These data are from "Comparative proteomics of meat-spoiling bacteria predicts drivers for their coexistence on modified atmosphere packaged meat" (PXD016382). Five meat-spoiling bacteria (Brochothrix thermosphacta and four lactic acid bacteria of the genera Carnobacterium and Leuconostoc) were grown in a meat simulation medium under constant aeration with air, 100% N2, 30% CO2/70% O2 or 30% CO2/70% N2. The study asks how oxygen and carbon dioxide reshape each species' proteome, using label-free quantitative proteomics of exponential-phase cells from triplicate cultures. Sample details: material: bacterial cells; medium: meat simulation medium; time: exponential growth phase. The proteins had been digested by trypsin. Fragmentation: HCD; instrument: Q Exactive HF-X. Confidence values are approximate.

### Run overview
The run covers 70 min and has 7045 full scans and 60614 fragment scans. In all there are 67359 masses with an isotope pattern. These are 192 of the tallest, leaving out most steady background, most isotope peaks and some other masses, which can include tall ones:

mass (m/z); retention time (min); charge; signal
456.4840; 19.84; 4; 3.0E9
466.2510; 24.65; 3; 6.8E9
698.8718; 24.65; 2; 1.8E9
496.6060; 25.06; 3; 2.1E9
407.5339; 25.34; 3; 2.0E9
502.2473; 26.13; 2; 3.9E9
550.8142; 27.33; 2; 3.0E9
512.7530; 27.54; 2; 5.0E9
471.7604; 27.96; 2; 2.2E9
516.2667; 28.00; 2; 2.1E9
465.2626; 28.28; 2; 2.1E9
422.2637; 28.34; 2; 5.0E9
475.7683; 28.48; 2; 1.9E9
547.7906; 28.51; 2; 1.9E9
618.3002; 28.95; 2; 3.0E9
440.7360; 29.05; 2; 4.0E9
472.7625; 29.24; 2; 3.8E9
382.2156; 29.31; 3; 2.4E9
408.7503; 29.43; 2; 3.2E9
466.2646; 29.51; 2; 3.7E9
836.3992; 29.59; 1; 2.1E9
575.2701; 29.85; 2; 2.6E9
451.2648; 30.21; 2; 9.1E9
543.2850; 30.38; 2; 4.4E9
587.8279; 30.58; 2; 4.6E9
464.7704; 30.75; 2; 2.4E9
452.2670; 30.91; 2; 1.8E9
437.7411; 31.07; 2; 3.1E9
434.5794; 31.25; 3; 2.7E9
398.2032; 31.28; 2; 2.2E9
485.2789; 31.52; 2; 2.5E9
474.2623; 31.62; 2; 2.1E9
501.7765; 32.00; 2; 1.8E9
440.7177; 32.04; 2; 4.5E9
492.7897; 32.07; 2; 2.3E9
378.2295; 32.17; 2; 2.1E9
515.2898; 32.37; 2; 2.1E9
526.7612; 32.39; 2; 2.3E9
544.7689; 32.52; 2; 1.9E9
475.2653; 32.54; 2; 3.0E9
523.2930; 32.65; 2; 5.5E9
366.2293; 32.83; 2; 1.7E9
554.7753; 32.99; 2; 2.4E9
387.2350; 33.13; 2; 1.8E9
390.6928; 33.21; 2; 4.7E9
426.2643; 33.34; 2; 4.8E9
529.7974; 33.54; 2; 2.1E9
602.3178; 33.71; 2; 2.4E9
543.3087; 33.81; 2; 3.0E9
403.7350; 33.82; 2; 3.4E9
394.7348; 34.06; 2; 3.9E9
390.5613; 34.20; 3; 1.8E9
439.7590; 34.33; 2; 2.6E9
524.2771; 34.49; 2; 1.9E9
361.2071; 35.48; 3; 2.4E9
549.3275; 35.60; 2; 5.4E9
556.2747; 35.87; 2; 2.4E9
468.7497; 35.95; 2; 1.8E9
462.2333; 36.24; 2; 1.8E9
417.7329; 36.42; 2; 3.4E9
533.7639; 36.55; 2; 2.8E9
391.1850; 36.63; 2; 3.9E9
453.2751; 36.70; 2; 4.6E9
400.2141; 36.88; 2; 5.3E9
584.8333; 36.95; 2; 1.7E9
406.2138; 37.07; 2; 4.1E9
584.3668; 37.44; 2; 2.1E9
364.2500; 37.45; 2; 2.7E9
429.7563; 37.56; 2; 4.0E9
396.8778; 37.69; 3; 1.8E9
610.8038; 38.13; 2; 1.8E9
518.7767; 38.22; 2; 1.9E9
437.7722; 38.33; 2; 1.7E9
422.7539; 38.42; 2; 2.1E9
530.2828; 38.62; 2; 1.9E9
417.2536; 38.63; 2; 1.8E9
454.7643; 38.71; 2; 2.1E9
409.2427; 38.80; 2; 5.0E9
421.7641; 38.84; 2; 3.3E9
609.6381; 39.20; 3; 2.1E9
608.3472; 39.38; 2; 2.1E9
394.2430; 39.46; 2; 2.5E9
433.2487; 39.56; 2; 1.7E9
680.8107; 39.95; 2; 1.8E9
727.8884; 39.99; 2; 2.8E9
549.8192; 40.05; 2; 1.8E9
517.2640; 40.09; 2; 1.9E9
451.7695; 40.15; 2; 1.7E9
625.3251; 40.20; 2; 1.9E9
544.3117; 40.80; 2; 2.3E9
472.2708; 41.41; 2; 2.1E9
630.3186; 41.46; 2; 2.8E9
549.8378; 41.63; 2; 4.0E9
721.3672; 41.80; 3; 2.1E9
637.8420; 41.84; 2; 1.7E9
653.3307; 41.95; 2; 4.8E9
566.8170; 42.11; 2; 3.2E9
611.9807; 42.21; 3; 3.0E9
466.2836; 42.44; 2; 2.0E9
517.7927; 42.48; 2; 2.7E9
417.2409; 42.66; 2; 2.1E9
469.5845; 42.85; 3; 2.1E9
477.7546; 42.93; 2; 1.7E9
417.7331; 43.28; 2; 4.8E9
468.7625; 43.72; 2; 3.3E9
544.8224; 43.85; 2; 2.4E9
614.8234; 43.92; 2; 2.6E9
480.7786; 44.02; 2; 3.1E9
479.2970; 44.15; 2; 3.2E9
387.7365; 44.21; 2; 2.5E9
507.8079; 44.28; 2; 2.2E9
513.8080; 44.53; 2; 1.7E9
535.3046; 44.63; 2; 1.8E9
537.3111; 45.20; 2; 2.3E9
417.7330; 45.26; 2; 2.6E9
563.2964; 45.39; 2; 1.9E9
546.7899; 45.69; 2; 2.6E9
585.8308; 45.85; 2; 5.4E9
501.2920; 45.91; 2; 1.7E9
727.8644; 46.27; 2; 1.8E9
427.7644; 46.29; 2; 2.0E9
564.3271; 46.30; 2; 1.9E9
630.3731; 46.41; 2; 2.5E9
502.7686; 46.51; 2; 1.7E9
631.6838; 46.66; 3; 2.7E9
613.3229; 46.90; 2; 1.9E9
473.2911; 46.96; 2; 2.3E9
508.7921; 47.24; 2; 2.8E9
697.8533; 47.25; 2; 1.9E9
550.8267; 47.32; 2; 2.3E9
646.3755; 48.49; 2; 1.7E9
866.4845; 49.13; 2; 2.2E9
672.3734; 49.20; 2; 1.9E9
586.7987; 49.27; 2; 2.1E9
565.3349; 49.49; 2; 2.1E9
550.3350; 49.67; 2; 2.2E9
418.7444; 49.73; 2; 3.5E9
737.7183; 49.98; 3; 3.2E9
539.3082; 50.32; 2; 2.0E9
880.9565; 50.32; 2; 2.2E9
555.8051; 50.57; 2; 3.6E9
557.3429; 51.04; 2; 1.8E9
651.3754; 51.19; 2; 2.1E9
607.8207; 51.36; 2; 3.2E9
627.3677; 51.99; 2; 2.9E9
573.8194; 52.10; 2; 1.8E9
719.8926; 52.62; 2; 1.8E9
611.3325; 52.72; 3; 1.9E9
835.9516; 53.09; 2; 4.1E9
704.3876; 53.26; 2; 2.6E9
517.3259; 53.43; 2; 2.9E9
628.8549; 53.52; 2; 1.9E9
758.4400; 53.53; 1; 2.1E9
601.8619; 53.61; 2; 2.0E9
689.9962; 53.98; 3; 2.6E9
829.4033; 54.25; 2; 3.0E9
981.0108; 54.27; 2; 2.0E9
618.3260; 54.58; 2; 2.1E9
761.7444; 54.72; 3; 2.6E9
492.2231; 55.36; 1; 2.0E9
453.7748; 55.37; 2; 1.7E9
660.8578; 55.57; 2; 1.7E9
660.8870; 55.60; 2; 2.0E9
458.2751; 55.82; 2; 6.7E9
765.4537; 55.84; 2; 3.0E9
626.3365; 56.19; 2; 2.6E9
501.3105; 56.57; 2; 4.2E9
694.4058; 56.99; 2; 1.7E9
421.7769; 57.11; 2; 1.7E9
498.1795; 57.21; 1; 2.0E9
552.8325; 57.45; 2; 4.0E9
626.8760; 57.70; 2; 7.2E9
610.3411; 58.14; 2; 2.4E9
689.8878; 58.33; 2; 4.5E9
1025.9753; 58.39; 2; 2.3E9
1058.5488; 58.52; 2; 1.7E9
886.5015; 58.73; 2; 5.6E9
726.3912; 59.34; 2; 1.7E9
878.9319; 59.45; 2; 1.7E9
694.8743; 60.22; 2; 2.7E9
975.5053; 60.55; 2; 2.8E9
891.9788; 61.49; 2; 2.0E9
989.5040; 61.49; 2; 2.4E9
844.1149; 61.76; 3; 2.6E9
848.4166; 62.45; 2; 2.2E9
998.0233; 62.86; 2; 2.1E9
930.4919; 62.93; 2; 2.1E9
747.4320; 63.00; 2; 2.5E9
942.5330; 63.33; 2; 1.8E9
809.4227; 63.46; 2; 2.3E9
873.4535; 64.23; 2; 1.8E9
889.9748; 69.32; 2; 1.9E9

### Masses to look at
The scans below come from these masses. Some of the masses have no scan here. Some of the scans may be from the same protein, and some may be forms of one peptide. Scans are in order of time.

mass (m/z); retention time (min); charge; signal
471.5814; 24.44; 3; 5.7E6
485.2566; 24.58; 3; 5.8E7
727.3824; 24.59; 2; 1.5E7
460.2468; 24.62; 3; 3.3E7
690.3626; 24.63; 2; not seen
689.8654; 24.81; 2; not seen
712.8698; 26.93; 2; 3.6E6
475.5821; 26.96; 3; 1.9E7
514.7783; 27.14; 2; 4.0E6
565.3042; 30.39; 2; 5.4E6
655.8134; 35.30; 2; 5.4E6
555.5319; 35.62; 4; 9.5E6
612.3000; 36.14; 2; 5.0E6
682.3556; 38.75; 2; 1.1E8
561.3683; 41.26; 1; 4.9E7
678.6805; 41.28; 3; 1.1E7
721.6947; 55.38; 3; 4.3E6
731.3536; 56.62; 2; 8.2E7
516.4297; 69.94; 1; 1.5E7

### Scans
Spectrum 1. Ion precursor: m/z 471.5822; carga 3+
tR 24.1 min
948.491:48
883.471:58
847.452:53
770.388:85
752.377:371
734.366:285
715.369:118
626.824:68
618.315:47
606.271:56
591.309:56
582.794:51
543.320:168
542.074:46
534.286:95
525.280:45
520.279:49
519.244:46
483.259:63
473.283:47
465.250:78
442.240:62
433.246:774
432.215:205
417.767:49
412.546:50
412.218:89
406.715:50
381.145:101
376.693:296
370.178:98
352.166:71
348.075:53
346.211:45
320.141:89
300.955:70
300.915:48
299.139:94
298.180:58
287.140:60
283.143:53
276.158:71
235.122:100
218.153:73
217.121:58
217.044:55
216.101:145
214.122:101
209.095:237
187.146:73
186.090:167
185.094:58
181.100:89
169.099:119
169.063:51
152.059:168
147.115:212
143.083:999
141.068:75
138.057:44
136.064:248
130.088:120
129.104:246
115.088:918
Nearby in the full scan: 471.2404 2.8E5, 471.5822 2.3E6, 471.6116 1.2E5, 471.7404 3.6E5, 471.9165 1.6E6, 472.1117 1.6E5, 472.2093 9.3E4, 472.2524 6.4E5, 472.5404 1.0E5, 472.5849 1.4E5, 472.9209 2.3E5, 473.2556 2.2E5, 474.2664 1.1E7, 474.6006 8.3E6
Suggested sequence: AAANTTLPH[+15.9949]SSGAAK - toss-up, 45% / AAANTTLP[+15.9949]HSSGAAK - long shot, 30% / something unlisted - long shot, 25%
Source protein: Glyceraldehyde-3-phosphate dehydrogenase (gap, A0A9Q3XSZ6), if the peptide is right
Interpreted peaks, taking the likeliest candidate: b2 143.08 | a2 115.09 | y5 433.25 | y8-18 752.38 | y8-18(2+) 376.69 | y1-18 129.10 | y1 147.12 | AN internal 186.09 | NT internal 216.10 | y1-17 130.09 | b3 214.12 | y11-18(2+) 534.29 | y8 770.39 | TLPH[+15.9949] internal 465.25 | y2 218.15 | y13-18(2+) 626.82 | y9(2+) 442.24 | ANT internal 287.14 | y9 883.47 | y12-18(2+) 591.31 | y6 520.28 | y4 346.21

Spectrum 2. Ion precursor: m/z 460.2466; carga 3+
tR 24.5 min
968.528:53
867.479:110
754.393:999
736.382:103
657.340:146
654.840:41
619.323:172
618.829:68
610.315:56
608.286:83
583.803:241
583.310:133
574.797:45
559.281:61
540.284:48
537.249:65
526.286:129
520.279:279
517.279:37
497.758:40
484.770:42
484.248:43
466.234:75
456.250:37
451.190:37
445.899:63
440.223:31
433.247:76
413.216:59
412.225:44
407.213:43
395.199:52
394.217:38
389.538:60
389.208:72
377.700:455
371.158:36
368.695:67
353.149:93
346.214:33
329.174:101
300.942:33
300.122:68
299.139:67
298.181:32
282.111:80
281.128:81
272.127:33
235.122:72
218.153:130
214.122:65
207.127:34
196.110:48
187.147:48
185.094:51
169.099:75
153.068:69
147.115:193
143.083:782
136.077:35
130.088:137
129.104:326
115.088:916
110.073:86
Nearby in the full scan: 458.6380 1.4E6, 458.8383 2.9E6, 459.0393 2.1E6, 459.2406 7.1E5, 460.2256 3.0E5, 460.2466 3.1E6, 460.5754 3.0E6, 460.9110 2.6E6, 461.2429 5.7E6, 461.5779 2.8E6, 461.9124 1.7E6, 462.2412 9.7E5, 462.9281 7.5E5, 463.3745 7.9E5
Suggested sequence: AAANT[-18.0106]TLPHSSGAAK - very likely, 90%
Source protein: Glyceraldehyde-3-phosphate dehydrogenase (gap, A0A9Q3XSZ6)
Interpreted peaks: y8 754.39 | a2 115.09 | b2 143.08 | y8(2+) 377.70 | y1-18 129.10 | y6 520.28 | y1 147.12 | y7 657.34 | y1-17 130.09 | y12(2+) 583.31 | y2 218.15 | y11(2+) 526.29 | y9 867.48 | y8-18 736.38 | y7(2+) 329.17 | imm(H) 110.07 | NT[-18.0106]T-18 internal 281.13 | y5 433.25 | y12(3+) 389.21 | PH internal 235.12 | y13(2+) 618.83 | NT[-18.0106]T internal 299.14 | y8-18(2+) 368.70 | PHSSGA internal 537.25 | b3 214.12 | y13-17(2+) 610.32 | y10 968.53 | T[-18.0106]T internal 185.09 | b3-18 196.11 | y12-17(2+) 574.80 | NT[-18.0106]TL internal 412.23 | y10(2+) 484.77 | y11-18(2+) 517.28 | PH-28 internal 207.13 | y4 346.21 | T[-18.0106]TL internal 298.18

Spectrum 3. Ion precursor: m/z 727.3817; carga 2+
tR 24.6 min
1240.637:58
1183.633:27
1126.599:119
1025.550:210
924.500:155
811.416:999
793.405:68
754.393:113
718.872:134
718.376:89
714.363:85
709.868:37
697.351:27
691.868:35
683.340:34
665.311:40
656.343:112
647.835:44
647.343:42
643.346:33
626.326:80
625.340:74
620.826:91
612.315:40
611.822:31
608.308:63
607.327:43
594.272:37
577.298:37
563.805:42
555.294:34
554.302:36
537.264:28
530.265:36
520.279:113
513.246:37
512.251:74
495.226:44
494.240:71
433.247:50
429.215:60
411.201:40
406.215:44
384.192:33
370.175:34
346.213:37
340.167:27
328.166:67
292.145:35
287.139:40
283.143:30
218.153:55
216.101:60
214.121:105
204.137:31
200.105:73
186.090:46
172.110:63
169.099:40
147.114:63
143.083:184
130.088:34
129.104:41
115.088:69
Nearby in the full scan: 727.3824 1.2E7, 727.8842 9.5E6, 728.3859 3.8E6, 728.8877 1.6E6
Compared with scan 2, the neutral mass is about 75.03 Da heavier. The peaks in common include scan 2's b2, b3, y1, y2, y4, y5 and y6. Moved by the same mass, divided by the ion's charge: scan 2's y11(2+) to 563.81, y12(2+) to 620.83, y13(2+) to 656.34.
Suggested sequence: AAANTTLPH[+57.0215]SSGAAK - likely, 75% / something unlisted - long shot, 25%
Source protein: Glyceraldehyde-3-phosphate dehydrogenase (gap, A0A9Q3XSZ6), if the peptide is right
Interpreted peaks: y8 811.42 | y10 1025.55 | b2 143.08 | y9 924.50 | p-17(2+) 718.87 | y11 1126.60 | y6 520.28 | y13(2+) 656.34 | b3 214.12 | y12(2+) 620.83 | p-18(2+) 718.38 | y7 714.36 | b7-17 626.33 | b6-18 512.25 | b7-18 625.34 | GAA internal 200.11 | a2 115.09 | y8-18 793.41 | b4 328.17 | y1 147.11 | NT internal 216.10 | b5 429.22 | y12 1240.64 | y2 218.15 | y5 433.25 | AN internal 186.09 | y13-17(2+) 647.84 | y8(2+) 406.22 | y11(2+) 563.81 | y13-18(2+) 647.34 | y1-18 129.10 | b5-18 411.20 | y12-17(2+) 612.32 | ANT internal 287.14 | PH[+57.0215]SSGA internal 594.27 | y4 346.21 | b6 530.27 | y14(2+) 691.87 | PH[+57.0215] internal 292.15 | y11-17(2+) 555.29 | y1-17 130.09 | b7 643.35 | y12-18(2+) 611.82

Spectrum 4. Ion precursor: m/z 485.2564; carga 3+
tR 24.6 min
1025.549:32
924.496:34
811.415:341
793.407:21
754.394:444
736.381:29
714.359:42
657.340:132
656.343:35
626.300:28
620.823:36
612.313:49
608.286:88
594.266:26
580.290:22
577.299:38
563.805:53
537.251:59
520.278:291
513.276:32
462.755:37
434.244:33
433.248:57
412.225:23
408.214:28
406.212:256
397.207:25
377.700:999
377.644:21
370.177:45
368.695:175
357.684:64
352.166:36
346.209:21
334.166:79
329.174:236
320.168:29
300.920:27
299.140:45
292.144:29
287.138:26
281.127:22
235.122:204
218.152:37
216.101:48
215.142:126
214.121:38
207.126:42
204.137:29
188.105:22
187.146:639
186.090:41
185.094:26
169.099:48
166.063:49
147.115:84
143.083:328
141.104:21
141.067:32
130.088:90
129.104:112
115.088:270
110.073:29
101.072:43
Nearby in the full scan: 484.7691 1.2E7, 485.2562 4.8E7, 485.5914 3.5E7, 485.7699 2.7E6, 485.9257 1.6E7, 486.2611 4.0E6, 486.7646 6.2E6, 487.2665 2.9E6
Compared with scan 2, the neutral mass is about 75.03 Da heavier. The peaks in common include that scan's b2, b3, y1, y2, y4, y5 and y6. Moved by the same mass, divided by the ion's charge: scan 2's y11(2+) to 563.81, y12(2+) to 620.82, y13(2+) to 656.34.
Suggested sequence: AAANTTLPH[+57.0215]SSGAAK - likely, 70% / something unlisted - long shot, 30%
Source protein: Glyceraldehyde-3-phosphate dehydrogenase (gap, A0A9Q3XSZ6), if the peptide is right
Interpreted peaks: y8 811.42 | b2 143.08 | y6 520.28 | a2 115.09 | y8(2+) 406.21 | y1-18 129.10 | y1-17 130.09 | y1 147.12 | y7(2+) 357.68 | y5 433.25 | y11(2+) 563.81 | y12-17(2+) 612.31 | SGA internal 216.10 | y7 714.36 | b3 214.12 | y2 218.15 | y9(2+) 462.76 | y12(2+) 620.82 | y13(2+) 656.34 | y9 924.50 | y10 1025.55 | y10(2+) 513.28 | imm(H) 110.07 | ANT internal 287.14 | PH[+57.0215]SSGA internal 594.27 | y8-18(2+) 397.21 | y4 346.21 | y8-18 793.41

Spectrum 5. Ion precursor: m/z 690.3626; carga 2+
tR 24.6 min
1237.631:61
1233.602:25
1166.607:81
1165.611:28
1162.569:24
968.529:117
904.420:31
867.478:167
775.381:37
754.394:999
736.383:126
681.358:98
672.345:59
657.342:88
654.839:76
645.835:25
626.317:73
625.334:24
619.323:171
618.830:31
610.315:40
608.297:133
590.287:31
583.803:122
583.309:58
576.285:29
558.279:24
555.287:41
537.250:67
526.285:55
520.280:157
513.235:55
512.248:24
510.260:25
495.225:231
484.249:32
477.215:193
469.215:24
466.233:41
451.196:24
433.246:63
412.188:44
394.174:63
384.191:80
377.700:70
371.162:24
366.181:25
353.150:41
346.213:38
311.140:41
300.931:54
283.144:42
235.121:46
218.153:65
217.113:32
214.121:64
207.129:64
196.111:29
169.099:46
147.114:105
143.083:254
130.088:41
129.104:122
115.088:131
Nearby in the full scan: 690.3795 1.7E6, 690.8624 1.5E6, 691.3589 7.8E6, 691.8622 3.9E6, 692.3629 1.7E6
Compared with scan 2, this peptide measures about 0.99 Da heavier. The peaks in common include that scan's y4, y5, y6, y7, y8, y8(2+), y9 and y10. Moved by the same mass, divided by the ion's charge: that scan's y12(2+) to 583.80, y13(2+) to 619.32.
Suggested sequence: AAAN[-17.0265]TTLPHSSGAAK - likely, 75% / something unlisted - long shot, 25%
Source protein: Glyceraldehyde-3-phosphate dehydrogenase (gap, A0A9Q3XSZ6), if the peptide is right
Interpreted peaks: y8 754.39 | b2 143.08 | b6-18 495.23 | y13(2+) 619.32 | y9 867.48 | y6 520.28 | b14-18(2+) 608.30 | a2 115.09 | y8-18 736.38 | y1-18 129.10 | y12(2+) 583.80 | y10 968.53 | y1 147.11 | p-18(2+) 681.36 | y7 657.34 | y12 1166.61 | a5 384.19 | y14(2+) 654.84 | b7 626.32 | y8(2+) 377.70 | PHSSGA internal 537.25 | y2 218.15 | b3 214.12 | b5-18 394.17 | y5 433.25 | y13 1237.63 | y11-18(2+) 526.29 | b6 513.24 | PH internal 235.12 | b5 412.19 | a4 283.14 | b4 311.14 | y1-17 130.09 | y13-18(2+) 610.32 | y4 346.21 | b3-18 196.11 | b14 1233.60 | y14-18(2+) 645.84 | AN[-17.0265]TT internal 371.16 | b13 1162.57

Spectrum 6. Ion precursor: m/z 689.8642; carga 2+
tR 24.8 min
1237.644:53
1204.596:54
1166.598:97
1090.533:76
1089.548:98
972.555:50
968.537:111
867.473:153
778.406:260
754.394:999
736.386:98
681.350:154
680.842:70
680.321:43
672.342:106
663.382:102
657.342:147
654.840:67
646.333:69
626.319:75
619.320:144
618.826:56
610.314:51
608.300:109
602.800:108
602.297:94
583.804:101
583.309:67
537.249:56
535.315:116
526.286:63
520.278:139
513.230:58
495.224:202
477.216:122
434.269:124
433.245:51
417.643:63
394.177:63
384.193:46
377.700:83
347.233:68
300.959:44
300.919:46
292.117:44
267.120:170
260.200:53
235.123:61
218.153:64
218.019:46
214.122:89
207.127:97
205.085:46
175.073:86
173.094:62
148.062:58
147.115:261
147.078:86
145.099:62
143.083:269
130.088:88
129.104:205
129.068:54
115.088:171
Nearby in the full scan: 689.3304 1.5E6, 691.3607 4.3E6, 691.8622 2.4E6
The same neutral mass as scan 2, in a different charge state and at about the same time. Recurring here: that scan's y7, y8, y8(2+), y9, y10, y11(2+), y12(2+) and y13(2+).
Suggested sequence: AAANT[-18.0106]TLPHSSGAAK - very likely, 90%
Source protein: Glyceraldehyde-3-phosphate dehydrogenase (gap, A0A9Q3XSZ6)
Interpreted peaks: y8 754.39 | b2 143.08 | y1 147.12 | y1-18 129.10 | b6-17 495.22 | a2 115.09 | p-17(2+) 681.35 | y9 867.47 | y7 657.34 | y6 520.28 | y10 968.54 | y8-18 736.39 | PH-28 internal 207.13 | b3 214.12 | y1-17 130.09 | SS-28 internal 147.08 | SS internal 175.07 | y8(2+) 377.70 | b12 1090.53 | y12(2+) 583.31 | y2 218.15 | y11(2+) 526.29 | b5-17 394.18 | PH internal 235.12 | PHSSGA internal 537.25 | y13(2+) 618.83 | GA internal 129.07 | y5 433.25 | y13-17(2+) 610.31

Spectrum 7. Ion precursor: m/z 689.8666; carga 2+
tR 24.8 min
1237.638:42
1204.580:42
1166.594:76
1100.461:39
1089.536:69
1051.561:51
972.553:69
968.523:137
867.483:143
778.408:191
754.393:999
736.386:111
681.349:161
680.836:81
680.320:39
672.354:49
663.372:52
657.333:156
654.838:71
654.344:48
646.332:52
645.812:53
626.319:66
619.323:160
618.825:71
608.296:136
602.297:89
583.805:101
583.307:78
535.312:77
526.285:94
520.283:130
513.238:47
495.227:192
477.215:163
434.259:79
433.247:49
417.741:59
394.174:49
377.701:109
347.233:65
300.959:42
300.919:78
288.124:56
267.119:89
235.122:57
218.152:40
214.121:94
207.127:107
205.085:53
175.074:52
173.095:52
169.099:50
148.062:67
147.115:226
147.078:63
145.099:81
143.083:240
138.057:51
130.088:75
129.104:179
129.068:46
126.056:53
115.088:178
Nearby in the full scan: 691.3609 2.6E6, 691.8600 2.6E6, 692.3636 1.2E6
Same neutral mass as scan 2, at another charge and at about the same time. The peaks in common include that scan's y7, y8, y8(2+), y9, y10, y11(2+), y12(2+) and y13(2+).
Suggested sequence: AAANT[-18.0106]TLPHSSGAAK - very likely, 90%
Source protein: Glyceraldehyde-3-phosphate dehydrogenase (gap, A0A9Q3XSZ6)
Interpreted peaks: y8 754.39 | b2 143.08 | y1 147.12 | b6-17 495.23 | y1-18 129.10 | a2 115.09 | p-17(2+) 681.35 | y7 657.33 | y9 867.48 | y10 968.52 | b14-17(2+) 608.30 | y6 520.28 | y8-18 736.39 | y8(2+) 377.70 | PH-28 internal 207.13 | y12(2+) iso1 583.81 | y11(2+) 526.29 | b3 214.12 | y12(2+) 583.31 | y1-17 130.09 | y13(2+) 618.83 | SS-28 internal 147.08 | PH internal 235.12 | SS internal 175.07 | y11 1051.56 | b5-17 394.17 | y5 433.25 | y14(2+) 654.34 | GA internal 129.07 | y2 218.15

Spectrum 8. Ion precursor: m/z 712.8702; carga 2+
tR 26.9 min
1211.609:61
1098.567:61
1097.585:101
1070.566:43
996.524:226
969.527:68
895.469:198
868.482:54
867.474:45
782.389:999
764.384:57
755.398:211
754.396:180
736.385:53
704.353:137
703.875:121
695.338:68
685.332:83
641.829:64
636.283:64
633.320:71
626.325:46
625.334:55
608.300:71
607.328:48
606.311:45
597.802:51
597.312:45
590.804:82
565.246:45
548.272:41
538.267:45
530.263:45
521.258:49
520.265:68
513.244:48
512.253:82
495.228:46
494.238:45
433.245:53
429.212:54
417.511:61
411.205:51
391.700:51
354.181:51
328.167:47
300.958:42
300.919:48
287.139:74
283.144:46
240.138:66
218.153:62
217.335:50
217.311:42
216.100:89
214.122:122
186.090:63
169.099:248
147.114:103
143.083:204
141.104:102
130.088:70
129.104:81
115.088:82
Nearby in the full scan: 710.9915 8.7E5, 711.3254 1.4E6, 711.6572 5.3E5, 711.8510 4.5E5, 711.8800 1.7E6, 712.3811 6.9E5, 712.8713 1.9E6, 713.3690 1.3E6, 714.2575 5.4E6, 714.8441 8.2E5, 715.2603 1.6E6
Relative to scan 7, the neutral mass is about 46.01 Da heavier. The peaks in common include scan 7's b2, b3, y1, y2 and y5. Moved by the same mass, divided by the ion's charge: scan 7's y11 to 1097.59, y12(2+) to 606.31, y13(2+) to 641.83.
Suggested sequence: AAANTTLPHS[+27.9949]SGAAK - very likely, 85% / AAANTTLPHSS[+27.9949]GAAK - long shot, 5%
Source protein: Glyceraldehyde-3-phosphate dehydrogenase (gap, A0A9Q3XSZ6)
Interpreted peaks, taking the likeliest candidate: y8 782.39 | y10 996.52 | b2 143.08 | y9 895.47 | p-17(2+) 704.35 | b3 214.12 | p-18(2+) 703.88 | y1 147.11 | y11 1097.59 | NT internal 216.10 | y7 685.33 | b6-18 512.25 | a2 115.09 | y1-18 129.10 | ANT internal 287.14 | y13-17(2+) 633.32 | y1-17 130.09 | y13(2+) 641.83 | AN internal 186.09 | y2 218.15 | y12 1211.61 | y8-18 764.38 | b7-18 625.33 | b5 429.21 | y5 433.25 | y12-17(2+) 597.80 | b5-18 411.21 | y8(2+) 391.70 | b6-17 513.24 | b4 328.17 | b7-17 626.33 | y12(2+) 606.31 | b6 530.26 | y12-18(2+) 597.31 | PHS[+27.9949]SGA internal 565.25 | y6 548.27

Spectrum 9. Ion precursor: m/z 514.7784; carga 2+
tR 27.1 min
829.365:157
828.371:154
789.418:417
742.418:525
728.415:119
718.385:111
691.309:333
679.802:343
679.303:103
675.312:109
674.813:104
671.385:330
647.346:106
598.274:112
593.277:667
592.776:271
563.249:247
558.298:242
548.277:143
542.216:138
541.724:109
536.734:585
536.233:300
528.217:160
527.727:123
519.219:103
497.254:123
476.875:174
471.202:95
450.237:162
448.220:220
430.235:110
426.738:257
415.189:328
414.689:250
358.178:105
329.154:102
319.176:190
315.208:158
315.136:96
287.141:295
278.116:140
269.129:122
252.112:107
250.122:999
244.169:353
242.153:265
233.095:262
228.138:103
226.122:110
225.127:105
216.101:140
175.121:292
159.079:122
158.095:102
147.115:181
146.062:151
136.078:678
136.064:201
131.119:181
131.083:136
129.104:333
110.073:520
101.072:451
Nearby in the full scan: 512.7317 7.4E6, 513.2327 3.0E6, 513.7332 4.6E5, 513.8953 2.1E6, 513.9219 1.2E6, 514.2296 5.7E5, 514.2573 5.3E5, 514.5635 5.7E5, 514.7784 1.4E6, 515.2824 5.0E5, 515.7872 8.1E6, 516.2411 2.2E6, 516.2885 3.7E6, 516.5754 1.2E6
Suggested sequence: ASQALQDAPK - near certain, 99%
Source protein: Glyceraldehyde-3-phosphate dehydrogenase (gap, A0A9Q3XSZ6)
Interpreted peaks: y7 742.42 | imm(Q) 101.07 | y2 244.17 | y1-18 129.10 | y6 671.39 | b3 287.14 | y8-18(2+) 426.74 | y5 558.30 | y1 147.12 | y3 315.21 | a2 131.08 | b2 159.08 | b3-18 269.13 | y4 430.24 | b4 358.18

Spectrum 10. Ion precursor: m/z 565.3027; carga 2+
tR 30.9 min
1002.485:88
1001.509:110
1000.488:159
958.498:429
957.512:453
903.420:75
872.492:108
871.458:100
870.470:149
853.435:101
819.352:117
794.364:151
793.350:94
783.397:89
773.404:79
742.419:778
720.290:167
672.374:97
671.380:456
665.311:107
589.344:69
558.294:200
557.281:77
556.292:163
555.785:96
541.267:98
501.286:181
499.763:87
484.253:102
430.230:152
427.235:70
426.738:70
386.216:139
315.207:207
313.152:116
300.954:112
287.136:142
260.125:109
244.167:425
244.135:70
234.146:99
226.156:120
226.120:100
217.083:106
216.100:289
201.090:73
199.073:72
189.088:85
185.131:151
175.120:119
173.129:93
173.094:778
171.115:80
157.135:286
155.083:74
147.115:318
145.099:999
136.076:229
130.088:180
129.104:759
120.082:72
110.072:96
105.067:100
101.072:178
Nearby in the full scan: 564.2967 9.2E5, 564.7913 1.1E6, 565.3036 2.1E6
Relative to scan 9, this peptide measures about 101.05 Da heavier. Recurring here: scan 9's y1, y2, y3, y4, y5, y6 and y7. Shifted by that mass: that scan's b2 to 260.13 (b3 here).
Suggested sequence: TASQALQDAPK - near certain, 99%
Source protein: Glyceraldehyde-3-phosphate dehydrogenase (gap, A0A9Q3XSZ6)
Interpreted peaks: a2 145.10 | b2 173.09 | y7 742.42 | y1-18 129.10 | y6 671.38 | y9 957.51 | y2 244.17 | y1 147.12 | SQ internal 216.10 | AL-28 internal 157.14 | y3 315.21 | y5 558.29 | y1-17 130.09 | imm(Q) 101.07 | p-18(2+) 556.29 | y4 430.23 | AL internal 185.13 | y8 870.47 | ASQ internal 287.14 | y2-18 226.16 | b3 260.13 | y5-17 541.27 | b2-18 155.08 | y8-17(2+) 427.24 | y8-18(2+) 426.74

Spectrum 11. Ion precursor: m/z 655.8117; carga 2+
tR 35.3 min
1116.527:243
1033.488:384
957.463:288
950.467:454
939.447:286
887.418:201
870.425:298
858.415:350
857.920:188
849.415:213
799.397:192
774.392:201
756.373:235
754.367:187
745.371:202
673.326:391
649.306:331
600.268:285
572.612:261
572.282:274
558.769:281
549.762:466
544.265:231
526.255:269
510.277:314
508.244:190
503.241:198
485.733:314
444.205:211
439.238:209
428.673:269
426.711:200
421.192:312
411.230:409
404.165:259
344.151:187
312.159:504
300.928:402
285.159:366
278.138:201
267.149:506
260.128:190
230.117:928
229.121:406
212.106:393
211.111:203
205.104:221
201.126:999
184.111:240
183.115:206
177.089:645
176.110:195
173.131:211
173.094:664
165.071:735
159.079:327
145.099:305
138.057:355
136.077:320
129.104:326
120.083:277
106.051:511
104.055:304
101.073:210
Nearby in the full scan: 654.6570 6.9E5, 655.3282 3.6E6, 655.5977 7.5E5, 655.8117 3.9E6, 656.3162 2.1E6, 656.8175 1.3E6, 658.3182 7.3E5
Suggested sequence: AGTMTTVHAYTAS - near certain, 99%
Source protein: Glyceraldehyde-3-phosphate dehydrogenase (gap, A0A9Q3XSZ6)
Interpreted peaks: b3 230.12 | y2 177.09 | y1 106.05 | y9 950.47 | b3-18 212.11 | b10 1033.49 | y6 649.31 | y2-18 159.08 | imm(Y) 136.08 | imm(M) 104.06 | b9 870.43 | b11-18(2+) 558.77 | b11-18 1116.53 | y8 849.42 | a2 101.07 | TTVH internal 439.24 | y3 278.14 | b9-18(2+) 426.71 | b8 799.40 | y3-18 260.13 | b10-18(2+) 508.24

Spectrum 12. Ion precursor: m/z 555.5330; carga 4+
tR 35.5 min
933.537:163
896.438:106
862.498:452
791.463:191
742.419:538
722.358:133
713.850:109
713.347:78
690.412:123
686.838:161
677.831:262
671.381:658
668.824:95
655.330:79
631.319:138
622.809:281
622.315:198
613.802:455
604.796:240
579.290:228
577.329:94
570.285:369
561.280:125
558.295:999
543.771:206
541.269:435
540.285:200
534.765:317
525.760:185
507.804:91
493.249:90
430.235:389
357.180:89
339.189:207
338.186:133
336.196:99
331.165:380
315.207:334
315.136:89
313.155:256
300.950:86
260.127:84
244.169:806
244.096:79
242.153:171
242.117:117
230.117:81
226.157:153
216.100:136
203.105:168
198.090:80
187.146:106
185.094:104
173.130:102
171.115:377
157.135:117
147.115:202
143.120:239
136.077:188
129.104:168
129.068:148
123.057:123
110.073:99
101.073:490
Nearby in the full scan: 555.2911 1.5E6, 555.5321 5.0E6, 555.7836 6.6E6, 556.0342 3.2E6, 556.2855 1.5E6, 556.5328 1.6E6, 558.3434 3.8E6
Suggested sequence: AGTMTTVH[+57.0215]AYTASQALQDAPK - long shot, 25% / AGTM[+57.0215]TTVHAYTASQALQDAPK - long shot, 5% / something unlisted - likely, 70%
Source protein: Glyceraldehyde-3-phosphate dehydrogenase (gap, A0A9Q3XSZ6), if the peptide is right
Interpreted peaks, taking the likeliest candidate: y5 558.30 | y2 244.17 | y6 671.38 | y7 742.42 | a2 101.07 | y5-17 541.27 | y4 430.24 | y3 315.21 | y1 147.12 | y5-18 540.29 | imm(Y) 136.08 | y1-18 129.10 | y2-18 226.16 | b2 129.07 | TAS-18 internal 242.12 | y6(2+) 336.20 | imm(H) 110.07 | QDA internal 315.14 | LQD internal 357.18 | TAS internal 260.13 | b3 230.12

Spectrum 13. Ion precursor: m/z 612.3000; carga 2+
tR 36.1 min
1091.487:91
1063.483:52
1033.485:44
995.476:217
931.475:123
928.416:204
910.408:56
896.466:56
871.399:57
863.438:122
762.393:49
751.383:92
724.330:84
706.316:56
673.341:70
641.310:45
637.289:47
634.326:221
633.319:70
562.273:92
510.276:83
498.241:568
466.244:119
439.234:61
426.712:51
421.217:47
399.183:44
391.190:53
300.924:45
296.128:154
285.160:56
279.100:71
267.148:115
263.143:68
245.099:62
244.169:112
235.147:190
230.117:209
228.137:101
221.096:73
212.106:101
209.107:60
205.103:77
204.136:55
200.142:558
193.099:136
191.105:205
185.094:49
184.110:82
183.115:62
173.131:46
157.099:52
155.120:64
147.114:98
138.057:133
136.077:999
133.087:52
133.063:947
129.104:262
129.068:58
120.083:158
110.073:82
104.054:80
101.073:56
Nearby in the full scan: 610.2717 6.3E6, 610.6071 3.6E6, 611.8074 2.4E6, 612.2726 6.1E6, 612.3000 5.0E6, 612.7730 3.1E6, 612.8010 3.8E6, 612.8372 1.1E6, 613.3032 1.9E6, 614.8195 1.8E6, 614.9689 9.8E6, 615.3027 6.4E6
Relative to scan 11, this peptide measures about 87.02 Da lighter. Shared peaks include scan 11's b3 and b10. Moved by the same mass: that scan's y6 to 562.27 (y5 here), y8 to 762.39 (y7 here), y9 to 863.44 (y8 here).
Suggested sequence: AGTMTTVHAYTA - likely, 80% / something unlisted - long shot, 20%
Source protein: Glyceraldehyde-3-phosphate dehydrogenase (gap, A0A9Q3XSZ6), if the peptide is right
Interpreted peaks: imm(Y) 136.08 | b3 230.12 | y2 191.11 | y8 863.44 | b3-18 212.11 | y5 562.27 | imm(H) 110.07 | imm(M) 104.05 | TTVH internal 439.23 | b2 129.07 | a2 101.07 | b8-18(2+) 391.19 | b9-18(2+) 426.71 | y7 762.39 | b10 1033.49

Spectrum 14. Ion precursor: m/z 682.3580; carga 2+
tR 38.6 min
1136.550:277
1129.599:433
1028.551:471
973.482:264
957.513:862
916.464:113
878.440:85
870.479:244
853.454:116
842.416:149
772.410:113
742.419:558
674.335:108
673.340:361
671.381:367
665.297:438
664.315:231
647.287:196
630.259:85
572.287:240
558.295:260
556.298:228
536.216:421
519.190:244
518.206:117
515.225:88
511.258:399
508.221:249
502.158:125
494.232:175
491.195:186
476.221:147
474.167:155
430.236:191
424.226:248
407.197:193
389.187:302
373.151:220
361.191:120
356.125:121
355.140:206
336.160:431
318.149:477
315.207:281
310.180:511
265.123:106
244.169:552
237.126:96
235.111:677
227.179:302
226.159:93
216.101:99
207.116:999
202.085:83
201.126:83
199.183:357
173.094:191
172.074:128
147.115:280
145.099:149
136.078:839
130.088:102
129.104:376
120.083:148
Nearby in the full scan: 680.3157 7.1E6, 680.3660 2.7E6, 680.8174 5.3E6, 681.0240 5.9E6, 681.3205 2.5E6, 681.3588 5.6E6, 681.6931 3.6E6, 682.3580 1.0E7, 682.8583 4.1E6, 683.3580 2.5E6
Compared with scan 10, this peptide measures about 234.11 Da heavier. Recurring here: that scan's y2, y3, y4, y5, y6, y7, y8 and y9. Moved by the same mass: that scan's b2 to 407.20 (b4 here), b3 to 494.23 (b5 here).
Suggested sequence: AYTASQALQDAPK - near certain, 99%
Source protein: Glyceraldehyde-3-phosphate dehydrogenase (gap, A0A9Q3XSZ6)
Interpreted peaks: a2 207.12 | y9 957.51 | imm(Y) 136.08 | b2 235.11 | y7 742.42 | y2 244.17 | b3-18 318.15 | y10 1028.55 | y11 1129.60 | b3 336.16 | y1-18 129.10 | y6 671.38 | b4-18 389.19 | y3 315.21 | y1 147.12 | y5 558.30 | y8 870.48 | y11-18(2+) 556.30 | b4 407.20 | y4 430.24 | TA internal 173.09 | b5 494.23 | TA-28 internal 145.10 | b5-18 476.22 | y8-17 853.45 | b9-18 916.46 | YT internal 265.12 | y1-17 130.09 | SQ internal 216.10 | YT-28 internal 237.13 | y2-18 226.16

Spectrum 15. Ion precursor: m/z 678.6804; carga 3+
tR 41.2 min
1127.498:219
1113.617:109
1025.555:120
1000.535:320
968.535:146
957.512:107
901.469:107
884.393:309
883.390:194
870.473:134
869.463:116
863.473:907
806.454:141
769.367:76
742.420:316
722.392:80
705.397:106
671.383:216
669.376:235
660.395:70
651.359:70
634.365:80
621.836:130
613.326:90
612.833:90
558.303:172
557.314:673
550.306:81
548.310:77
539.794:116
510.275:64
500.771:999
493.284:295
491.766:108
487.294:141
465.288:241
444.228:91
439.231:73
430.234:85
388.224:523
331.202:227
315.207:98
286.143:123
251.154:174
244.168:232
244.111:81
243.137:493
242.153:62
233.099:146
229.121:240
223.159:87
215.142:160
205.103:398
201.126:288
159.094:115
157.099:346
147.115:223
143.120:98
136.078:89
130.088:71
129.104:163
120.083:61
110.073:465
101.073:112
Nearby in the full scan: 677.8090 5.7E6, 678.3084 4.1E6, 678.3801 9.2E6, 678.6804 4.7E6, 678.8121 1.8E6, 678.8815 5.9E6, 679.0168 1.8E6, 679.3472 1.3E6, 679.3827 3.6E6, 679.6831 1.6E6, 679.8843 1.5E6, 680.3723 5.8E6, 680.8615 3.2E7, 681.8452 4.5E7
Compared with scan 14, the neutral mass is about 670.32 Da heavier. Recurring here: that scan's y1, y2, y3, y4, y6, y7, y8 and y9.
Suggested sequence: TMTTVHAYTASQALQDAPK - near certain, 99%
Source protein: Glyceraldehyde-3-phosphate dehydrogenase (gap, A0A9Q3XSZ6)
Interpreted peaks: imm(H) 110.07 | a2 205.10 | y7 742.42 | y2 244.17 | y1 147.12 | y6 671.38 | y1-18 129.10 | b2 233.10 | y8 870.47 | imm(Q) 101.07 | y17(2+) 901.47 | y9 957.51 | y3 315.21 | imm(Y) 136.08 | y4 430.23 | y1-17 130.09

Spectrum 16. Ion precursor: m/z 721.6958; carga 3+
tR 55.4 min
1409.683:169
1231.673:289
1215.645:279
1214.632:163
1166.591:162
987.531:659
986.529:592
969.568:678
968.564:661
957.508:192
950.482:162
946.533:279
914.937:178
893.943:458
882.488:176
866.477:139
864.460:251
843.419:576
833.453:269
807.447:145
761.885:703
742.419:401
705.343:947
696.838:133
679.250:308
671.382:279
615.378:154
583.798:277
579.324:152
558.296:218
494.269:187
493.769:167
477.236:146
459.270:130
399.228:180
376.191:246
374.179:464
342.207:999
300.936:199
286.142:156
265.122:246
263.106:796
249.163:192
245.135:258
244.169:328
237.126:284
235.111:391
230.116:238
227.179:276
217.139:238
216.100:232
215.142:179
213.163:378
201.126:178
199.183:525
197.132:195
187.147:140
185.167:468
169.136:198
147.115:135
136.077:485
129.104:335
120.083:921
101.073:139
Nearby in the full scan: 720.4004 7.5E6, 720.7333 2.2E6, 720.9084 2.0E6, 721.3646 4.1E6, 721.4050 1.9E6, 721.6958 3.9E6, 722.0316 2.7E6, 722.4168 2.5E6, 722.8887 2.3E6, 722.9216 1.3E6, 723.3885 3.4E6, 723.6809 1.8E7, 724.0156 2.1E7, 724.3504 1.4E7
Suggested sequence: AGTMTTVHAYTASQALQDAPK as its M+1 isotope - likely, 65% / something unlisted - long shot, 35%
Source protein: Glyceraldehyde-3-phosphate dehydrogenase (gap, A0A9Q3XSZ6), if the peptide is right
Interpreted peaks: imm(Y) 136.08 | y7 742.42 | y1-18 129.10 | y2 244.17 | y6 671.38 | b3 230.12 | y5 558.30 | y9 957.51 | a2 101.07 | y1 147.12

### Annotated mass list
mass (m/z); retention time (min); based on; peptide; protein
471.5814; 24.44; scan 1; AAANTTLPH[+15.9949]SSGAAK (only a guess); gap, if the peptide is right
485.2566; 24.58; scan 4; AAANTTLPH[+57.0215]SSGAAK (uncertain); gap, if the peptide is right
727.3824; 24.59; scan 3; AAANTTLPH[+57.0215]SSGAAK (uncertain); gap, if the peptide is right
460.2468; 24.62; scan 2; AAANT[-18.0106]TLPHSSGAAK; gap
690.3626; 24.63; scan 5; AAAN[-17.0265]TTLPHSSGAAK (uncertain); gap, if the peptide is right
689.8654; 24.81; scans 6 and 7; AAANT[-18.0106]TLPHSSGAAK; gap
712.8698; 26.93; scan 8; AAANTTLPHS[+27.9949]SGAAK (site uncertain); gap
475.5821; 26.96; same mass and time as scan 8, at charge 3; AAANTTLPHS[+27.9949]SGAAK (site uncertain); gap
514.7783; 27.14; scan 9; ASQALQDAPK; gap
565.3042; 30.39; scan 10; TASQALQDAPK; gap
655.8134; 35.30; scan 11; AGTMTTVHAYTAS; gap
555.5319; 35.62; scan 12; AGTMTTVH[+57.0215]AYTASQALQDAPK (only a guess); gap, if the peptide is right
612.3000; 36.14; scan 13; AGTMTTVHAYTA (uncertain); gap, if the peptide is right
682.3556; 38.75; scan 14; AYTASQALQDAPK; gap
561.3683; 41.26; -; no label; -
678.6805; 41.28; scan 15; TMTTVHAYTASQALQDAPK; gap
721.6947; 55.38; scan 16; AGTMTTVHAYTASQALQDAPK as its M+1 isotope (uncertain); gap, if the peptide is right
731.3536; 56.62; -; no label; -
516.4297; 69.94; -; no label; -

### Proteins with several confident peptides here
- Scans 2, 6, 7, 8, 9, 10, 11, 14 and 15: 6 peptides of Glyceraldehyde-3-phosphate dehydrogenase (gap, A0A9Q3XSZ6). These scans cover residues 175-195 and 206-220 of its 338 residues. Scans 1, 3, 4, 5, 12, 13 and 16 may belong here too.